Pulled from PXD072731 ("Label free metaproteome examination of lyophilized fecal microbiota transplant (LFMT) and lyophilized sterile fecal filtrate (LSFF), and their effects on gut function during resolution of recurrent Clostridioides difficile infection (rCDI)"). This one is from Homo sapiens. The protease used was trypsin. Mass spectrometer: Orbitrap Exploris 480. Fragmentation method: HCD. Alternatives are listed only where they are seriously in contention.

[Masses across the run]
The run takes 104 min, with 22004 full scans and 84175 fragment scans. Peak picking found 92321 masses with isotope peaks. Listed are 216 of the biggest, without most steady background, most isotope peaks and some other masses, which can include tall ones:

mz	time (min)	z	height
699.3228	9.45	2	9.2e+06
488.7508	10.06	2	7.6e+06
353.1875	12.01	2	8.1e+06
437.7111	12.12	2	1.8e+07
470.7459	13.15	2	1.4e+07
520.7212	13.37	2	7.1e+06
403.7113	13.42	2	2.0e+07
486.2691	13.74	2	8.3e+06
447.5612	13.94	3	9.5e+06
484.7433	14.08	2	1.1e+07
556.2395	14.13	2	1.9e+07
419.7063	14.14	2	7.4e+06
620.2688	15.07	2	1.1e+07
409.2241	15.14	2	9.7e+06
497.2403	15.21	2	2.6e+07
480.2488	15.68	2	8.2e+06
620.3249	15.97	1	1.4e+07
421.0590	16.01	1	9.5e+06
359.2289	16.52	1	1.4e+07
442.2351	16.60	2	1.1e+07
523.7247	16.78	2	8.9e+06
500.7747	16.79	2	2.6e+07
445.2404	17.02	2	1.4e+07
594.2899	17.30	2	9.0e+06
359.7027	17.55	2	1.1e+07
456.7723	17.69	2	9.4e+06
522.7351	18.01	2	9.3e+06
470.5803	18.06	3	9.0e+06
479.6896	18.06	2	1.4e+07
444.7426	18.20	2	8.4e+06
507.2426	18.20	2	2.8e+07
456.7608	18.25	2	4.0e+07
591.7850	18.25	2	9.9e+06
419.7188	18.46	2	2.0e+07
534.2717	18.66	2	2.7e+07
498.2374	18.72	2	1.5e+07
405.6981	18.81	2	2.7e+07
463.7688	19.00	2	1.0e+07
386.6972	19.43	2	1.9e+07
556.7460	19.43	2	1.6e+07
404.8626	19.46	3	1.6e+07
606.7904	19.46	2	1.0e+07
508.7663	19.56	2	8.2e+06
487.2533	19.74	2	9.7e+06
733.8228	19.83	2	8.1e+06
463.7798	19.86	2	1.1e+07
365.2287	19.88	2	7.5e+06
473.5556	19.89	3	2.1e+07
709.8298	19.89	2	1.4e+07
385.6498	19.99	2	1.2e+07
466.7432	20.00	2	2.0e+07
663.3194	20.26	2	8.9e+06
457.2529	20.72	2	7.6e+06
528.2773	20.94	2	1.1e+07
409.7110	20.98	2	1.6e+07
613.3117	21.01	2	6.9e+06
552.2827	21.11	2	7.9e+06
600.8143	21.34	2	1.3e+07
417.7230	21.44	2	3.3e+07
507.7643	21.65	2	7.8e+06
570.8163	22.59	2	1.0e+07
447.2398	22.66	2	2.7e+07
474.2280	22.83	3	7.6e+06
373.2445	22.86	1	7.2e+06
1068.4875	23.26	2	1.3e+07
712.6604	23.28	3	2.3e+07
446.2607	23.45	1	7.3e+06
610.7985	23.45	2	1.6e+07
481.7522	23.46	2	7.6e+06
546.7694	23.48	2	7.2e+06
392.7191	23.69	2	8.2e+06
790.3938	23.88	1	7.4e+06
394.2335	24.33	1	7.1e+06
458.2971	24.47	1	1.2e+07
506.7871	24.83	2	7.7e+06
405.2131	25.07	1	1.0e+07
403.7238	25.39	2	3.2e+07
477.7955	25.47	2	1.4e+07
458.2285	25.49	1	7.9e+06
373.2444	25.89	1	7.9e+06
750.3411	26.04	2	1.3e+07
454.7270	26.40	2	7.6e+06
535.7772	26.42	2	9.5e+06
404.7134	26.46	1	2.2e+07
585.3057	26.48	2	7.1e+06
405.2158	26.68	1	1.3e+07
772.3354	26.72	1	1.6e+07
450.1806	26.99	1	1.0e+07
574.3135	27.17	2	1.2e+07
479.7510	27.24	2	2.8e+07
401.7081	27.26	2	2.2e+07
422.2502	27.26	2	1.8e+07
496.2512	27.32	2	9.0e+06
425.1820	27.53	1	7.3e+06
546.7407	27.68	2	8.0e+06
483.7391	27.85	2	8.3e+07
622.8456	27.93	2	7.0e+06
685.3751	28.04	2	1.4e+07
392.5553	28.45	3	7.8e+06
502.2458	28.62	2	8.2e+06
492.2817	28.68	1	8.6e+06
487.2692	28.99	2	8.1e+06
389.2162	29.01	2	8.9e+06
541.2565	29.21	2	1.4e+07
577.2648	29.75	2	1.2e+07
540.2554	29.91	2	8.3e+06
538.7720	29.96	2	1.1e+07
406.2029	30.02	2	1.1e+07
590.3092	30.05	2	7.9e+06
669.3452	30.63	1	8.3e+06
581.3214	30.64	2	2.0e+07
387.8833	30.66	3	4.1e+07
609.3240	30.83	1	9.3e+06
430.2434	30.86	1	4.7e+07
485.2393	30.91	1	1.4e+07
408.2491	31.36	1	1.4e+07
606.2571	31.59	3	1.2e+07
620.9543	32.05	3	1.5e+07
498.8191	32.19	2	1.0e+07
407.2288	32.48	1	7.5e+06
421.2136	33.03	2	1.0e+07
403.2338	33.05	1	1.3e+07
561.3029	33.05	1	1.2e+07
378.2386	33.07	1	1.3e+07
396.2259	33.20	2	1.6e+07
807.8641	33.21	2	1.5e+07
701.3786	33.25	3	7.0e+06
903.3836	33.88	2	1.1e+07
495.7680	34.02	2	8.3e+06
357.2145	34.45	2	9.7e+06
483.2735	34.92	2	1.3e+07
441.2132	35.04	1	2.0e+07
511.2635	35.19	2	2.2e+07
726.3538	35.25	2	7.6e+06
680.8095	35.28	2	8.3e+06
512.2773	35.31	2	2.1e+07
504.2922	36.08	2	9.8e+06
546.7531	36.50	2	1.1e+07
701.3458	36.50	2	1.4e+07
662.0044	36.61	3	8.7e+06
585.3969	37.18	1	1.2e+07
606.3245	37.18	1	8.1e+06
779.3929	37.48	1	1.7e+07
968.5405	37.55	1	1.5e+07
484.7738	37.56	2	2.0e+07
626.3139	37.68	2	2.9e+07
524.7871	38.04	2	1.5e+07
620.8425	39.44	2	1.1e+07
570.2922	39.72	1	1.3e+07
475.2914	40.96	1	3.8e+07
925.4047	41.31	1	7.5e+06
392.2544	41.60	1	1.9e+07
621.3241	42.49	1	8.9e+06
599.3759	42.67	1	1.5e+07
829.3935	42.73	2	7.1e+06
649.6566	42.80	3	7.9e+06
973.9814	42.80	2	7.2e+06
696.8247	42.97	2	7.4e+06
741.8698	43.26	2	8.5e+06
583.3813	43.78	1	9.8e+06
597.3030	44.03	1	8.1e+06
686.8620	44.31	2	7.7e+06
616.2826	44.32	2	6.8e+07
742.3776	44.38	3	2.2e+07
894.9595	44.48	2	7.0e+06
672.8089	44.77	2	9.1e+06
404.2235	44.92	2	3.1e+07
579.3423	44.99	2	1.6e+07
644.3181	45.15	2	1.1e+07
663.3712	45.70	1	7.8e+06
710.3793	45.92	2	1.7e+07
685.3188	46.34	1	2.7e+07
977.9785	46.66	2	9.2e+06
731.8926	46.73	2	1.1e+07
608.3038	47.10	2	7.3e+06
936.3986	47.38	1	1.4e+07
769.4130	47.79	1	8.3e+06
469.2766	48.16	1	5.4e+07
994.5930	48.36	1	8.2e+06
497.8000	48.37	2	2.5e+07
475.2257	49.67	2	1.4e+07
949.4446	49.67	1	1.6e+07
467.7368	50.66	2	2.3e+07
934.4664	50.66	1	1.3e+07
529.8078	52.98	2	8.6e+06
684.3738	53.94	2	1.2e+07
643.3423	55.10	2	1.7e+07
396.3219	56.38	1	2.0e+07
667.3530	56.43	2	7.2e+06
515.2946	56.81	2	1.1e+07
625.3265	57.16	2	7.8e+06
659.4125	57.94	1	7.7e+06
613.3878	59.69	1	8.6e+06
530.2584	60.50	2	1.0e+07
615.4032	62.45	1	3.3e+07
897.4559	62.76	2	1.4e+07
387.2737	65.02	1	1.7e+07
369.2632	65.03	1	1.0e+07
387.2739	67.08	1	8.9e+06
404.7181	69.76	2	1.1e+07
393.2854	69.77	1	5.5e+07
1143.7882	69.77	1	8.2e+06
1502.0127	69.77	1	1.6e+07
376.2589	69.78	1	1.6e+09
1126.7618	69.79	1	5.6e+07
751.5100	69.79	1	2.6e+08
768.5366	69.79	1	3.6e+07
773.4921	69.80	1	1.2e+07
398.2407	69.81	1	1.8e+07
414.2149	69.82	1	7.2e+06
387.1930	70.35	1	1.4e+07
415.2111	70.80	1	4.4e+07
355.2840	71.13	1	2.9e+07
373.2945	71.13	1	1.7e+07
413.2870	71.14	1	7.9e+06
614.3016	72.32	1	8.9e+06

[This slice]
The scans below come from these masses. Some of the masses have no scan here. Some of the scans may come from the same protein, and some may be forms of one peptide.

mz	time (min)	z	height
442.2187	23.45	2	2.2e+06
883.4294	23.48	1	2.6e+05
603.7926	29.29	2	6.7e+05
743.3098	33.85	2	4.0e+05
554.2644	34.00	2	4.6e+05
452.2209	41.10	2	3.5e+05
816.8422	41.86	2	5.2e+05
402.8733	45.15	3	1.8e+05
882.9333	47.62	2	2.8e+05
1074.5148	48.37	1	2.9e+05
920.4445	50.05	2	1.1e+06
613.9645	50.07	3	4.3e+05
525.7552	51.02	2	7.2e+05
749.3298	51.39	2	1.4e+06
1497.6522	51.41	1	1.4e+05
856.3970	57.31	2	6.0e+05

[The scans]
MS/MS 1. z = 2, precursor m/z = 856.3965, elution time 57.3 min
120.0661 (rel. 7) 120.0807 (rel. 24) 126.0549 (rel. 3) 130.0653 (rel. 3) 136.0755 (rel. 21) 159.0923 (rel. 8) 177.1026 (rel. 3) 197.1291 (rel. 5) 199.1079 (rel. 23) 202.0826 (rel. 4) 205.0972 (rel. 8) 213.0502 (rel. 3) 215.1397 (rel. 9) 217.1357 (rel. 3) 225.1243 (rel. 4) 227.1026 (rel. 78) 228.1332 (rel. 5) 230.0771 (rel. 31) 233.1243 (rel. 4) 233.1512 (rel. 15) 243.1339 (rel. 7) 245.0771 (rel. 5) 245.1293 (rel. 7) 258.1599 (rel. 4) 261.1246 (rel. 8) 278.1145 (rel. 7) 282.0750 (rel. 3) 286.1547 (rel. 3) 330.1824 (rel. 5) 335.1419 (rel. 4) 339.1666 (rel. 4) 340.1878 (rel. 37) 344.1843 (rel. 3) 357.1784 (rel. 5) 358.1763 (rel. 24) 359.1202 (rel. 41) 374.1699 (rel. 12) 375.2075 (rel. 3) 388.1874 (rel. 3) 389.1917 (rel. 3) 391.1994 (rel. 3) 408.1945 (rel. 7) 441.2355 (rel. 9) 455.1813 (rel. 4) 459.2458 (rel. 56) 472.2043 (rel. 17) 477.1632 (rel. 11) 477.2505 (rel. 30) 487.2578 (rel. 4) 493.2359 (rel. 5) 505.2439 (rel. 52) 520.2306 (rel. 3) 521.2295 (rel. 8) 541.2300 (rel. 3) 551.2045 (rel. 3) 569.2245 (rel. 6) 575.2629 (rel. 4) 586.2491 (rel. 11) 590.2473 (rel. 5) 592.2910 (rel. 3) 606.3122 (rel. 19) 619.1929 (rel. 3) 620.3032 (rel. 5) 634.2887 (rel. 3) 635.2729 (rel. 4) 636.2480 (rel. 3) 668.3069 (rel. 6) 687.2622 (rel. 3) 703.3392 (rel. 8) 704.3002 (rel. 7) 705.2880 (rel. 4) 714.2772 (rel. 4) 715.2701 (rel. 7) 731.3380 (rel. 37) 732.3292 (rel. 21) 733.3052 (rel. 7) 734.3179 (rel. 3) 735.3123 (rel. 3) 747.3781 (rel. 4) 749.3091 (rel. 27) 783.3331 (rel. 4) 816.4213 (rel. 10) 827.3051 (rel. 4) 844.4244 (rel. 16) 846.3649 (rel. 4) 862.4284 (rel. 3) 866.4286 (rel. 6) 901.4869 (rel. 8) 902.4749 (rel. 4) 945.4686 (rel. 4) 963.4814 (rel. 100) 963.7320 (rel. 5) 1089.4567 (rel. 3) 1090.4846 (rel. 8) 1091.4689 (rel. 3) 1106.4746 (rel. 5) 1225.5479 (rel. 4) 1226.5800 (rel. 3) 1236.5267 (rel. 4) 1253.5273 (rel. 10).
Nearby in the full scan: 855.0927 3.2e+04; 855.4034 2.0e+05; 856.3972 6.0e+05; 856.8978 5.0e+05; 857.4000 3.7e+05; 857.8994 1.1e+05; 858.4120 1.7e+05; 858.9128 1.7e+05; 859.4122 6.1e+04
Ranked matches: {"NDELNYPPYFPELT": "99%"}
Protein: Sucrase-isomaltase, intestinal (SI, P14410)
Peak assignments:
y1	120.07
immonium F	120.08
immonium Y	136.08
PE-CO internal	199.11
a2	202.08
b2-NH3	213.05
y2-H2O	215.14
FP-CO internal	217.14
EL-H2O internal	225.12
PE internal	227.10
LN internal	228.13
b2	230.08
y2	233.15
EL internal	243.13
DE internal	245.08
FP internal	245.13
YP internal	261.12
NY internal	278.11
ELN-H2O internal	339.17
PEL internal	340.19
y3-H2O	344.18
ELN internal	357.18
YPP internal	358.18
b3	359.12
FPE internal	374.17
LNY internal	391.20
PYF internal	408.19
y4-H2O	441.24
b4-NH3	455.18
y4	459.25
b4	472.20
FPEL internal	487.26
PPYF internal	505.24
b5-NH3	569.22
b5	586.25
y5	606.31
PYFPE internal	634.29
PPYFPE internal	731.34
b6	749.31
b7	846.36
y7	866.43
y8-H2O	945.47
y8	963.48
b9-NH3	1089.46
b9	1106.47
b10-NH3	1236.53

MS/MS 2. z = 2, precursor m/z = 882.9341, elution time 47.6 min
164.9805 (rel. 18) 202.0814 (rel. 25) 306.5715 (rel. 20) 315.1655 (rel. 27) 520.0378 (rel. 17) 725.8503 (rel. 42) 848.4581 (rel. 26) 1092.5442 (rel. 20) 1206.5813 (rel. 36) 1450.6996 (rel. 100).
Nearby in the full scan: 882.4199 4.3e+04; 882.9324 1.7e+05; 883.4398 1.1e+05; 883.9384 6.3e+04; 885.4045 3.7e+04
Ranked matches: {"NSLPFNEDTTNMILR": "90%"}
Protein: Sucrase-isomaltase, intestinal (SI, P14410)
Peak assignments:
b2	202.08
b3	315.17
y12²⁺	725.85
y7	848.46
y9	1092.54
y10	1206.58
y12	1450.70

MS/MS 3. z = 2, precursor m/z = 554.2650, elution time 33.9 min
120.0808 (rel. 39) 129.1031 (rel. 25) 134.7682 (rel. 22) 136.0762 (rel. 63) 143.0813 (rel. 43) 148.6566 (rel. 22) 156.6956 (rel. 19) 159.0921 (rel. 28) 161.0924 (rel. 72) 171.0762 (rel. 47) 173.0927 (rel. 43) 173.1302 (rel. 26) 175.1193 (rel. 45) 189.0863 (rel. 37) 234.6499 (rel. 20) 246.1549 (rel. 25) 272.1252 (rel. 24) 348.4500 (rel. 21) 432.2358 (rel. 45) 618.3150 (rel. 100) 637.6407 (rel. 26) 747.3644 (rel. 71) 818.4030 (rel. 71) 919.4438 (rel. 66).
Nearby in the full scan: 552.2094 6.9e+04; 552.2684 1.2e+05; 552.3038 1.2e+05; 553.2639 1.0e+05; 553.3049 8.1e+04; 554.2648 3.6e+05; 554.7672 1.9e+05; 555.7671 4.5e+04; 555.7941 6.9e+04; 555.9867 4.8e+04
Ranked matches: {"TSTAEWWAR": "99%"}
Protein: Sucrase-isomaltase, intestinal (SI, P14410)
Peak assignments:
immonium W	159.09
a2	161.09
b2-H2O	171.08
TA internal	173.09
y1	175.12
b2	189.09
y2	246.15
b3-H2O	272.13
y3	432.24
y4	618.32
y5	747.36
y6	818.40
y7	919.44

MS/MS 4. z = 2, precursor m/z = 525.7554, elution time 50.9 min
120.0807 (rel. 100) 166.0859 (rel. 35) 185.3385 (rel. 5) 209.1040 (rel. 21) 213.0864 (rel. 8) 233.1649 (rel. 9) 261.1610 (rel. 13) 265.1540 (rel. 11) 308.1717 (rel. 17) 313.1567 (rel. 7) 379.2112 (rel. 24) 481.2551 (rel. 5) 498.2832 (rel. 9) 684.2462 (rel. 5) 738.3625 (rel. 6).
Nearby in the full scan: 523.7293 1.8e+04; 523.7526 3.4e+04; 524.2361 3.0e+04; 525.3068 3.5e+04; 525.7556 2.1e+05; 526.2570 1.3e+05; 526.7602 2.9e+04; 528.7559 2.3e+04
Ranked matches: {"AHVAFPDFF": "99%"}
Protein: Sucrase-isomaltase, intestinal (SI, P14410)
Peak assignments:
immonium F	120.08
y1	166.09
b2	209.10
PD internal	213.09
b3	308.17
y2	313.16
b4	379.21
b7	738.36

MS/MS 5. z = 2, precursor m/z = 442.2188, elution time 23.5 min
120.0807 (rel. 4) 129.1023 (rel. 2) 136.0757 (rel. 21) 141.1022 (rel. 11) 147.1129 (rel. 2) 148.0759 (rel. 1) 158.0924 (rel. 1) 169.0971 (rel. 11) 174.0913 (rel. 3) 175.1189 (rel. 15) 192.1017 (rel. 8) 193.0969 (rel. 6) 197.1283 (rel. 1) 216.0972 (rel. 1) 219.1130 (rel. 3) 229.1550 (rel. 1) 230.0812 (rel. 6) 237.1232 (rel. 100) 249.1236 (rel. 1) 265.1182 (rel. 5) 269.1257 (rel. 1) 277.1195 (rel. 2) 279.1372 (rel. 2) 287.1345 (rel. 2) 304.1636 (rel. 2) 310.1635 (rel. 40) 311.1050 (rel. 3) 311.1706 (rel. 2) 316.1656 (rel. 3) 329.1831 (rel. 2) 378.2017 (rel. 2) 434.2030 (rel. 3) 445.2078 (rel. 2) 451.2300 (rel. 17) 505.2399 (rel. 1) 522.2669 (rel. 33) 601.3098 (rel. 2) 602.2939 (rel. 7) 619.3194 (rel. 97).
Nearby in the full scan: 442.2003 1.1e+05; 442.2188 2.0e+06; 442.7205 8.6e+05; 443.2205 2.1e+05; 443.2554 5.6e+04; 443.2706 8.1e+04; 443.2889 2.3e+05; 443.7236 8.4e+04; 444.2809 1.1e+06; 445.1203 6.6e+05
Ranked matches: {"TYPAFER": "99%"}
Protein: Sucrase-isomaltase, intestinal (SI, P14410)
Peak assignments:
immonium F	120.08
immonium Y	136.08
PA-CO internal	141.10
y1-NH3	158.09
PA internal	169.10
y1	175.12
AF internal	219.11
a2	237.12
FE-CO internal	249.12
b2	265.12
FE internal	277.12
y2-NH3	287.13
y2	304.16
y5²⁺	310.16
PAF internal	316.17
y3-NH3	434.20
PAFE internal	445.21
y3	451.23
y4-NH3	505.24
y4	522.27
y5-H2O	601.31
y5-NH3	602.29
y5	619.32

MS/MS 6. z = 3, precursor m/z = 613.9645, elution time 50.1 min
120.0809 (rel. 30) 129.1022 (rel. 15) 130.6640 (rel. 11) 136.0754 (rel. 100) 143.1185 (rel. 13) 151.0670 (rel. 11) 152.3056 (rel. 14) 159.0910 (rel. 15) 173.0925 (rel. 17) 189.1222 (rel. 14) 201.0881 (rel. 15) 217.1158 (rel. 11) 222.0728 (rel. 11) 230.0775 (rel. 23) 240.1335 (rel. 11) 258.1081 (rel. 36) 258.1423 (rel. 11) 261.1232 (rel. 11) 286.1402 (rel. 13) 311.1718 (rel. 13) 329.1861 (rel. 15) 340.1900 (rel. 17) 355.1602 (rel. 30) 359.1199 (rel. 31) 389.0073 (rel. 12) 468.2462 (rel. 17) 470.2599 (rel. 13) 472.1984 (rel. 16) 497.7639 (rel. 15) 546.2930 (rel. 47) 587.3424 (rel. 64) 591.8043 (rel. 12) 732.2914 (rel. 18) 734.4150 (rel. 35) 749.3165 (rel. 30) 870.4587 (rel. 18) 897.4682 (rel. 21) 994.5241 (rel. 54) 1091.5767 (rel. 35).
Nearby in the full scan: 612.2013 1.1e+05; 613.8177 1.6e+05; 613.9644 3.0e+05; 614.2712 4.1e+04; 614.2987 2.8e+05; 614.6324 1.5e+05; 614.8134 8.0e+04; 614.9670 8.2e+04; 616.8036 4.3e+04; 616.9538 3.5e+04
Relative to scan 1, the neutral mass is about 128.09 Da heavier. The peaks in common include scan 1's b2, b3, b4 and b6. Shifted by that mass: that scan's y4 to 587.34 (y5 here), y5 to 734.42 (y6 here), y7 to 994.52 (y8 here), y8 to 1091.58 (y9 here).
Ranked matches: {"NDELNYPPYFPELTK": "99%"}
Protein: Sucrase-isomaltase, intestinal (SI, P14410)
Peak assignments:
immonium F	120.08
y1-H2O	129.10
immonium Y	136.08
b2	230.08
YP internal	261.12
b3	359.12
b4	472.20
y8²⁺	497.76
y9²⁺	546.29
y5	587.34
b6-NH3	732.29
y6	734.42
b6	749.32
y7	897.47
y8	994.52
y9	1091.58

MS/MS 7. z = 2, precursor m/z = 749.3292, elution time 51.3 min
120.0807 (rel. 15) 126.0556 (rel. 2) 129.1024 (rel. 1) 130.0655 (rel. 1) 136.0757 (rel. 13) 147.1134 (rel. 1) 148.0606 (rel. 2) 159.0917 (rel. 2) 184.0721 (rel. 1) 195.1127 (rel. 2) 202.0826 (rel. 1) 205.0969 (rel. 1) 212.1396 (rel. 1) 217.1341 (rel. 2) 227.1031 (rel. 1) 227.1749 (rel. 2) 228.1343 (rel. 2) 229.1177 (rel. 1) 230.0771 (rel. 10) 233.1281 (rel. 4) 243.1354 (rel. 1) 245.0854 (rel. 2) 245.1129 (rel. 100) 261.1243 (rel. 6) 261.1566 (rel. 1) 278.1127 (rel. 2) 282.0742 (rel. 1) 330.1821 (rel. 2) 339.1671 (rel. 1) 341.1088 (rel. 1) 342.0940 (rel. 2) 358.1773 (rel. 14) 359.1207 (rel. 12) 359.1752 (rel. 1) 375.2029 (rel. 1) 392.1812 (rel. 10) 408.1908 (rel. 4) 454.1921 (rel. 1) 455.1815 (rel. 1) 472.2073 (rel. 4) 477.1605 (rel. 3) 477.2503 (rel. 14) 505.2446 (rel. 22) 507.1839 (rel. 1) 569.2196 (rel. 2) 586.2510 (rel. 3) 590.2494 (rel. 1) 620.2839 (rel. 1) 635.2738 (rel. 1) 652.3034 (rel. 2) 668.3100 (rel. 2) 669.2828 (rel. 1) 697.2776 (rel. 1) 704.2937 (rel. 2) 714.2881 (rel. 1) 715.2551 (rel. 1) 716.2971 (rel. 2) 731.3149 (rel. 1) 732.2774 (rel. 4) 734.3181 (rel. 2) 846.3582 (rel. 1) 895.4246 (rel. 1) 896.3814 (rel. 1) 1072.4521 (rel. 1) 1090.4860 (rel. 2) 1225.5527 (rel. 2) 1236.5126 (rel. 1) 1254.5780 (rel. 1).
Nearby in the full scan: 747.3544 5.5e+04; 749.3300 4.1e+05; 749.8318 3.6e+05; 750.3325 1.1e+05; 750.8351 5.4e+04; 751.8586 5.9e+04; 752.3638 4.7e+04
Against scan 1, this peptide measures about 214.13 Da lighter. The peaks in common include scan 1's b2, b3, b4, b5 and b7. Moved by the same mass: scan 1's y4 to 245.11 (y2 here), y5 to 392.18 (y3 here), y7 to 652.30 (y5 here).
Ranked matches: {"NDELNYPPYFPE": "99%"}
Protein: Sucrase-isomaltase, intestinal (SI, P14410)
Peak assignments:
immonium F	120.08
immonium Y	136.08
y1	148.06
PP internal	195.11
a2	202.08
y2-H2O	227.10
LN internal	228.13
b2	230.08
YP-CO internal	233.13
EL internal	243.14
y2	245.11
YP internal	261.12
NY internal	278.11
b3-H2O	341.11
b3-NH3	342.09
YPP internal	358.18
b3	359.12
y3	392.18
PYF internal	408.19
b4-H2O	454.19
b4-NH3	455.18
b4	472.21
PPYF internal	505.24
b5-NH3	569.22
b5	586.25
y5	652.30
b6-NH3	732.28
b7	846.36
b10-NH3	1236.51

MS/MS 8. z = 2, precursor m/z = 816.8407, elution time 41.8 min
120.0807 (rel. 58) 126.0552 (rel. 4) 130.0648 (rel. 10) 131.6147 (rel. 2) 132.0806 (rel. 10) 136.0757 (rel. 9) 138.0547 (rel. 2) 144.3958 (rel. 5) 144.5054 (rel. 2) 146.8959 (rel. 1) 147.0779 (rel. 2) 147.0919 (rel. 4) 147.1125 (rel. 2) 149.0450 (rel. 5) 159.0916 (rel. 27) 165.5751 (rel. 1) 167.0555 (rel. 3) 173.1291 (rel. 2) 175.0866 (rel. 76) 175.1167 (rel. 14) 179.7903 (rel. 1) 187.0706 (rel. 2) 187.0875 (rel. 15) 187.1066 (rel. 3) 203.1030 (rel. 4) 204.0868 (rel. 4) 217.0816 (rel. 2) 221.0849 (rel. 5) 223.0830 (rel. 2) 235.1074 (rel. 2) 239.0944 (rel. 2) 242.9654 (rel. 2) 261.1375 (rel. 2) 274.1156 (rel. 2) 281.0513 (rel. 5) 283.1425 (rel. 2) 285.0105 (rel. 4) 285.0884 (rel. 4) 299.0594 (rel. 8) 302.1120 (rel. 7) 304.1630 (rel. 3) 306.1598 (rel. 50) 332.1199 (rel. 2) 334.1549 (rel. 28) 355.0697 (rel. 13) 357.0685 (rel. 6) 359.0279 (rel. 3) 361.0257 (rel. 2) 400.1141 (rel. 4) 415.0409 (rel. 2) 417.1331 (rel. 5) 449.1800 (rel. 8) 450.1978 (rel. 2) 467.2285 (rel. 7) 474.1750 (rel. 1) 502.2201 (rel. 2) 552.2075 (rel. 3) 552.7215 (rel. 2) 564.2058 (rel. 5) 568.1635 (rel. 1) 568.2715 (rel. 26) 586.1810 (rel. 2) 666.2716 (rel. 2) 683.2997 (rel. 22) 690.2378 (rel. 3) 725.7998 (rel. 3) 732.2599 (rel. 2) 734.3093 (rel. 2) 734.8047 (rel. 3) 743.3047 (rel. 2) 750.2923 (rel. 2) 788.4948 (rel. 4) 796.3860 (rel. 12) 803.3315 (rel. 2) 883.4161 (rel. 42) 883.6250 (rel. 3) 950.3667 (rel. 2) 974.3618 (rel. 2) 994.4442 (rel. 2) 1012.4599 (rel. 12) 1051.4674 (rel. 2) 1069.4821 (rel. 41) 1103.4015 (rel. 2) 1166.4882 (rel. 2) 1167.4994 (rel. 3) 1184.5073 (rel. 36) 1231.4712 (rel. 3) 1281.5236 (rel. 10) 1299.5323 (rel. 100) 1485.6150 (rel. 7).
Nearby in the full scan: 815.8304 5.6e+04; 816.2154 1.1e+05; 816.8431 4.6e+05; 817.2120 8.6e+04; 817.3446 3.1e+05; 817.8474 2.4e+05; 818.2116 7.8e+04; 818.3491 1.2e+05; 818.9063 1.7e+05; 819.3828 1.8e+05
Ranked matches: {"FWDDGESIDTYER": "99%"}
Protein: Sucrase-isomaltase, intestinal (SI, P14410)
Peak assignments:
immonium F	120.08
immonium Y	136.08
immonium W	159.09
y1	175.12
GE internal	187.07
ES internal	217.08
WD internal	302.11
y2	304.16
a2	306.16
b2	334.15
b3	449.18
y3-NH3	450.20
y3	467.23
b4	564.21
y4	568.27
y5-NH3	666.27
y5	683.30
b6-H2O	732.26
y12-H2O²⁺	734.31
y12-NH3²⁺	734.80
y12²⁺	743.30
y6	796.39
y7	883.42
y8-H2O	994.44
y8	1012.46
y9-H2O	1051.47
y9	1069.48
y10-H2O	1166.49
y10-H2O+i	1167.50
y10	1184.51
y11-H2O	1281.52
y11	1299.53
y12	1485.62

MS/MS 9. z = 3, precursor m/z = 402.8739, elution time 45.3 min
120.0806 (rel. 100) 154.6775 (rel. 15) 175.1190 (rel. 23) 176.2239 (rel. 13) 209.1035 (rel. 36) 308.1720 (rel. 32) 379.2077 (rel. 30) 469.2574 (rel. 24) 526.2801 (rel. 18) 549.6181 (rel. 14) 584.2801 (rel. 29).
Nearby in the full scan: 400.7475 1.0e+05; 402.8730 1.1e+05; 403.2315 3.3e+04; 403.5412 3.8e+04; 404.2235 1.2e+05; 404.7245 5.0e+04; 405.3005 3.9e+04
Compared with scan 4, the neutral mass is about 156.10 Da heavier. Recurring here: that scan's b2, b3 and b4. Moved by the same mass: that scan's y2 to 469.26 (y3 here).
Ranked matches: {"AHVAFPDFFR": "99%"}
Protein: Sucrase-isomaltase, intestinal (SI, P14410)
Peak assignments:
immonium F	120.08
y1	175.12
b2	209.10
b3	308.17
b4	379.21
y3	469.26
b5	526.28
y4	584.28

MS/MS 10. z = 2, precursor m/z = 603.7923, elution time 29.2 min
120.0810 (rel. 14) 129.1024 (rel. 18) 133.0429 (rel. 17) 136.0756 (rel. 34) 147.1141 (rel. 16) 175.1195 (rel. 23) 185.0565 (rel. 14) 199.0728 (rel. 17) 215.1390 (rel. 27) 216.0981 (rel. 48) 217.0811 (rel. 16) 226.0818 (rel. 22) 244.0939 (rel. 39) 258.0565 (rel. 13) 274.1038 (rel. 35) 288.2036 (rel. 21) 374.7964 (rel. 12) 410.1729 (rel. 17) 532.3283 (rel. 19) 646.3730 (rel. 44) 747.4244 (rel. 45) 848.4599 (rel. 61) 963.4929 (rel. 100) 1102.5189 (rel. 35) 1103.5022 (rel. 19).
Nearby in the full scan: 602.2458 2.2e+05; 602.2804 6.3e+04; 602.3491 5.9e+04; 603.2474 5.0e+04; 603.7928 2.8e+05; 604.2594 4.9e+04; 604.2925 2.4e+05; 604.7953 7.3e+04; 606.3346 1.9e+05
Ranked matches: {"NEDTTNMILR": "99%"}
Protein: Sucrase-isomaltase, intestinal (SI, P14410)
Peak assignments:
y1	175.12
DT-H2O internal	199.07
a2	216.10
DT internal	217.08
b2-H2O	226.08
b2	244.09
y2	288.20
y4	532.33
y5	646.37
y6	747.42
y7	848.46
y8	963.49

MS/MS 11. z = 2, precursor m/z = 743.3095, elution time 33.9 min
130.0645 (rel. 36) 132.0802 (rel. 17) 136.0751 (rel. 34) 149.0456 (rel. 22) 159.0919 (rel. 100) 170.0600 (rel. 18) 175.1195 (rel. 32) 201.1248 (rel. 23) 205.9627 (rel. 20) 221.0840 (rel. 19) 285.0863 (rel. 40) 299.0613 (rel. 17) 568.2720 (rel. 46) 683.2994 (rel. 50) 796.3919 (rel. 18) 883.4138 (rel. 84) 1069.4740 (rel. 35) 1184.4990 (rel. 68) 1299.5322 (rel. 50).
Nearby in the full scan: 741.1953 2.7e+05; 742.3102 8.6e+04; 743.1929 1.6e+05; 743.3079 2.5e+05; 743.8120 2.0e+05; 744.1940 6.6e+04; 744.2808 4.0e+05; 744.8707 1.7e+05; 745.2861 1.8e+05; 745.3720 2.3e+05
Relative to scan 8, the neutral mass is about 147.06 Da lighter. Shared peaks include that scan's y1, y4, y5, y6, y7, y9, y10 and y11.
Ranked matches: {"WDDGESIDTYER": "99%"}
Protein: Sucrase-isomaltase, intestinal (SI, P14410)
Peak assignments:
immonium Y	136.08
immonium W	159.09
y1	175.12
SI internal	201.12
y4	568.27
y5	683.30
y6	796.39
y7	883.41
y9	1069.47
y10	1184.50
y11	1299.53

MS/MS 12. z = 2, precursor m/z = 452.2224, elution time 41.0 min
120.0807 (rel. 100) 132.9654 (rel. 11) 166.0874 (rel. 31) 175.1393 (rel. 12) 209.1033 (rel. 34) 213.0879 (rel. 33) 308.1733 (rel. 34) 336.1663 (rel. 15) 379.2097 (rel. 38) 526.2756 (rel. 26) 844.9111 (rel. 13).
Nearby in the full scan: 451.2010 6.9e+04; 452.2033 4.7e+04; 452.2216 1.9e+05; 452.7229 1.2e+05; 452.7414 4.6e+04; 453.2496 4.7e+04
Relative to scan 4, the neutral mass is about 147.07 Da lighter. Shared peaks include that scan's b2, b3, b4 and y1.
Ranked matches: {"AHVAFPDF": "99%"}
Protein: Sucrase-isomaltase, intestinal (SI, P14410)
Peak assignments:
immonium F	120.08
y1	166.09
b2	209.10
PD internal	213.09
b3	308.17
b4	379.21
b5	526.28

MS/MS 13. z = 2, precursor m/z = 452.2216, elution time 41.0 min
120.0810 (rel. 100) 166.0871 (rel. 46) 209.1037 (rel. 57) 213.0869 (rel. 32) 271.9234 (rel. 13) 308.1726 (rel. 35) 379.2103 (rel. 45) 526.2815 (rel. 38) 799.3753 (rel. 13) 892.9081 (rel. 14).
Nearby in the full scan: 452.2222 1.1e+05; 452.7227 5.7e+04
The same precursor as scan 12 and at about the same time. The peaks in common include that scan's b2, b3, b4, b5 and y1.
Ranked matches: {"AHVAFPDF": "99%"}
Protein: Sucrase-isomaltase, intestinal (SI, P14410)
Peak assignments:
immonium F	120.08
y1	166.09
b2	209.10
PD internal	213.09
b3	308.17
b4	379.21
b5	526.28

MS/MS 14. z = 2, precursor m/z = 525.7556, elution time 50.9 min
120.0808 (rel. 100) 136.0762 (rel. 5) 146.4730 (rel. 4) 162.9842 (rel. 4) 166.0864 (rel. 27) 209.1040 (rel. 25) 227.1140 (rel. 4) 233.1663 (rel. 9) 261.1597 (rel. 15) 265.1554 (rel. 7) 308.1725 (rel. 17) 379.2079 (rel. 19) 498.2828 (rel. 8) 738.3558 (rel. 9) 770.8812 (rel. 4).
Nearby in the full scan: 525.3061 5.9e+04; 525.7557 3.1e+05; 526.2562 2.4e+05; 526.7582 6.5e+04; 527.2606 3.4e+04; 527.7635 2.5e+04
Same precursor as scan 4 and at about the same time. Shared peaks include scan 4's b2, b3, b4, b7 and y1.
Ranked matches: {"AHVAFPDFF": "99%"}
Protein: Sucrase-isomaltase, intestinal (SI, P14410)
Peak assignments:
immonium F	120.08
y1	166.09
b2	209.10
b3	308.17
b4	379.21
b7	738.36

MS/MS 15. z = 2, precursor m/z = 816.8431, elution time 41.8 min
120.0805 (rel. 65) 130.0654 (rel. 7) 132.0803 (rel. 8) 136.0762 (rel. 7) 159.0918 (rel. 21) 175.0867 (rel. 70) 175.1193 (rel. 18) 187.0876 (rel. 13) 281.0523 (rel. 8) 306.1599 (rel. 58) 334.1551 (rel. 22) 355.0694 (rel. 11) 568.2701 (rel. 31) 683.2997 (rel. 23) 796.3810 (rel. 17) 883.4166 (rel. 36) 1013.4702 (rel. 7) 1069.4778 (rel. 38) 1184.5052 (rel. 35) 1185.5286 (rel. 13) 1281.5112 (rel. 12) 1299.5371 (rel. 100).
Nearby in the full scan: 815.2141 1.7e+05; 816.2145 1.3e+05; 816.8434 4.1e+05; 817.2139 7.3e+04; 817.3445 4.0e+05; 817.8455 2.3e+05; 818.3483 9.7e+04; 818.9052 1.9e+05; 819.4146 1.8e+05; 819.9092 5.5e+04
The same precursor as scan 8 and at about the same time. Recurring here: that scan's y1, y4, y5, y6, y7, y9, y10 and y11.
Ranked matches: {"FWDDGESIDTYER": "99%"}
Protein: Sucrase-isomaltase, intestinal (SI, P14410)
Peak assignments:
immonium F	120.08
immonium Y	136.08
immonium W	159.09
y1	175.12
a2	306.16
b2	334.16
y4	568.27
y5	683.30
y6	796.38
y7	883.42
y9	1069.48
y10	1184.51
y11-H2O	1281.51
y11	1299.54

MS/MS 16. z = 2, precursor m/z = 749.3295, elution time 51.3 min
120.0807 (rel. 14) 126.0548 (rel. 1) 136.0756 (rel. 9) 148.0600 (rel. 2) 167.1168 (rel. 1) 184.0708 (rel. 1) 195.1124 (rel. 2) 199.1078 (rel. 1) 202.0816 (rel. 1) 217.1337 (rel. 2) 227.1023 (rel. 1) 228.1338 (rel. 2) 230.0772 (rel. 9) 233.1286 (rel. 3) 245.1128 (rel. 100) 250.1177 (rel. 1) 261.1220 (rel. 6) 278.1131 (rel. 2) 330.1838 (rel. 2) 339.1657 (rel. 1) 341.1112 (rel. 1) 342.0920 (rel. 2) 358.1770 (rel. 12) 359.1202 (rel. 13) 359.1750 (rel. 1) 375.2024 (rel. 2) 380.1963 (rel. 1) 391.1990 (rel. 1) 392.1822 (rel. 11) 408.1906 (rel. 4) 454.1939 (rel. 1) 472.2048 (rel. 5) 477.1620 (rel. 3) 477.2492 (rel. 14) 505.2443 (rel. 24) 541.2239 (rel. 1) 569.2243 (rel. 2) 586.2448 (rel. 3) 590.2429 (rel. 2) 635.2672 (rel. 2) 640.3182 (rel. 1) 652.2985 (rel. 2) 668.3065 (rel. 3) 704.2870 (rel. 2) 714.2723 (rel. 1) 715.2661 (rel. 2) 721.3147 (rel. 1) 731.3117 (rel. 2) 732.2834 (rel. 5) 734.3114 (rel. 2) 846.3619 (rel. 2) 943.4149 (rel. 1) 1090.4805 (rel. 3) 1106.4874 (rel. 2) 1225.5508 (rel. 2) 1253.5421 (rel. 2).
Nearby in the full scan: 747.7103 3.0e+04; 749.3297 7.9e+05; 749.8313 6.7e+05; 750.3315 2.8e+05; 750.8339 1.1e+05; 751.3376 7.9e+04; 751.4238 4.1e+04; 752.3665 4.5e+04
Same precursor as scan 7 and at about the same time. Recurring here: scan 7's b3, b4, b5, b7, y1, y2, y3 and y5.
Ranked matches: {"NDELNYPPYFPE": "99%"}
Protein: Sucrase-isomaltase, intestinal (SI, P14410)
Peak assignments:
immonium F	120.08
immonium Y	136.08
y1	148.06
PP-CO internal	167.12
PP internal	195.11
a2	202.08
y2-H2O	227.10
LN internal	228.13
b2	230.08
YP-CO internal	233.13
y2	245.11
NY-CO internal	250.12
YP internal	261.12
NY internal	278.11
b3-H2O	341.11
b3-NH3	342.09
YPP internal	358.18
b3	359.12
LNY internal	391.20
y3	392.18
PYF internal	408.19
b4-H2O	454.19
b4	472.20
PPYF internal	505.24
b5-NH3	569.22
b5	586.24
y5	652.30
b6-NH3	732.28
b7	846.36
b8	943.41
b9	1106.49
a10	1225.55
b10	1253.54

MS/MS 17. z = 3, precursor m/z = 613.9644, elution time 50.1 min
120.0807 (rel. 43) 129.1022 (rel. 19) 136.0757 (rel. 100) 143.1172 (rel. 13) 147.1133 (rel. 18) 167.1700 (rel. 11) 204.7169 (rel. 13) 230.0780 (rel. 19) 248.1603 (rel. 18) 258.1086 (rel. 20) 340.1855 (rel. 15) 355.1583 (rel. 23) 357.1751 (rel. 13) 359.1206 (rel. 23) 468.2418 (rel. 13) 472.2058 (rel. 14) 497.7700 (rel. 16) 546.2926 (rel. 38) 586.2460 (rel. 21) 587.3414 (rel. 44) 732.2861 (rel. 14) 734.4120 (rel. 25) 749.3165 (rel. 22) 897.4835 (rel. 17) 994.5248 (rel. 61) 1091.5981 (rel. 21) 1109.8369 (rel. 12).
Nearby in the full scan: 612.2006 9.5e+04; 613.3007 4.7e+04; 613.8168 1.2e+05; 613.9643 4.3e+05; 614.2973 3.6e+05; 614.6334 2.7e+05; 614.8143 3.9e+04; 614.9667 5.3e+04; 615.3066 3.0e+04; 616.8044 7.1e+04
Same precursor as scan 6 and at about the same time. Recurring here: scan 6's b6, y5, y6, y7, y8, y8²⁺, y9 and y9²⁺.
Ranked matches: {"NDELNYPPYFPELTK": "99%"}
Protein: Sucrase-isomaltase, intestinal (SI, P14410)
Peak assignments:
immonium F	120.08
y1-H2O	129.10
immonium Y	136.08
y1	147.11
b2	230.08
y2	248.16
PEL internal	340.19
ELN internal	357.18
b3	359.12
b4	472.21
y8²⁺	497.77
y9²⁺	546.29
b5	586.25
y5	587.34
b6-NH3	732.29
y6	734.41
b6	749.32
y7	897.48
y8	994.52
y9	1091.60

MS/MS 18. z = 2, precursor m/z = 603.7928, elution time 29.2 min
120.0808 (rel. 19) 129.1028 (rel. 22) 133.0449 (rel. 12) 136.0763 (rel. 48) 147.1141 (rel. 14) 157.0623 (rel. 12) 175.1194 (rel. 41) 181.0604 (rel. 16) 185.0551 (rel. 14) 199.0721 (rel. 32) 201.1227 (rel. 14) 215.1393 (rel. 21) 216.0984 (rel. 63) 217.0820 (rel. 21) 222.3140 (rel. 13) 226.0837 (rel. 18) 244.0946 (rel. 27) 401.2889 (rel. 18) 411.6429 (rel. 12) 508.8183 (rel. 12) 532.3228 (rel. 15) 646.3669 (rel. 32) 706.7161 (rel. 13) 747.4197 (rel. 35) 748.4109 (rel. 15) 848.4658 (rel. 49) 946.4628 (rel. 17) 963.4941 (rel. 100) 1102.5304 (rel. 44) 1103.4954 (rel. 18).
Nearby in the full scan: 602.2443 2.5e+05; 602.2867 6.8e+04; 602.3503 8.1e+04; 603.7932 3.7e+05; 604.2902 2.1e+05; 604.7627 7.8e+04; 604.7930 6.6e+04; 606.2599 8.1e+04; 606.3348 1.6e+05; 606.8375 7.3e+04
Same precursor as scan 10 and at about the same time. Shared peaks include that scan's b2, y1, y4, y5, y6, y7 and y8.
Ranked matches: {"NEDTTNMILR": "99%"}
Protein: Sucrase-isomaltase, intestinal (SI, P14410)
Peak assignments:
y1	175.12
DT-H2O internal	199.07
a2	216.10
DT internal	217.08
b2-H2O	226.08
b2	244.09
y3	401.29
y4	532.32
y5	646.37
y6	747.42
y7	848.47
y8-NH3	946.46
y8	963.49

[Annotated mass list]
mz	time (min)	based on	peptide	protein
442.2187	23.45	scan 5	TYPAFER	SI
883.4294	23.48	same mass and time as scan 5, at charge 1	TYPAFER	SI
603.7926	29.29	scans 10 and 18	NEDTTNMILR	SI
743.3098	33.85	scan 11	WDDGESIDTYER	SI
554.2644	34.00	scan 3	TSTAEWWAR	SI
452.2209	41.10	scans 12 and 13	AHVAFPDF	SI
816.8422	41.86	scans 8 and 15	FWDDGESIDTYER	SI
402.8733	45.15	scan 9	AHVAFPDFFR	SI
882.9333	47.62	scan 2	NSLPFNEDTTNMILR	SI
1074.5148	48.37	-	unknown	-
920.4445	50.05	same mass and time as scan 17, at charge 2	NDELNYPPYFPELTK	SI
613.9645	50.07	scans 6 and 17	NDELNYPPYFPELTK	SI
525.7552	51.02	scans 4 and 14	AHVAFPDFF	SI
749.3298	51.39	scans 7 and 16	NDELNYPPYFPE	SI
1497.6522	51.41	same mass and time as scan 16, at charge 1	NDELNYPPYFPE	SI
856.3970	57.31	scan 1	NDELNYPPYFPELT	SI

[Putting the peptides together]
- Scans 1, 2, 3, 4, 5, 6, 7, 8, 9, 10, 11, 12, 13, 14, 15, 16, 17 and 18: 12 peptides of Sucrase-isomaltase, intestinal (SI, P14410). These scans cover residues 1307-1313, 1358-1376, 1412-1426, 1725-1737 and 1794-1808 of its 1827 residues.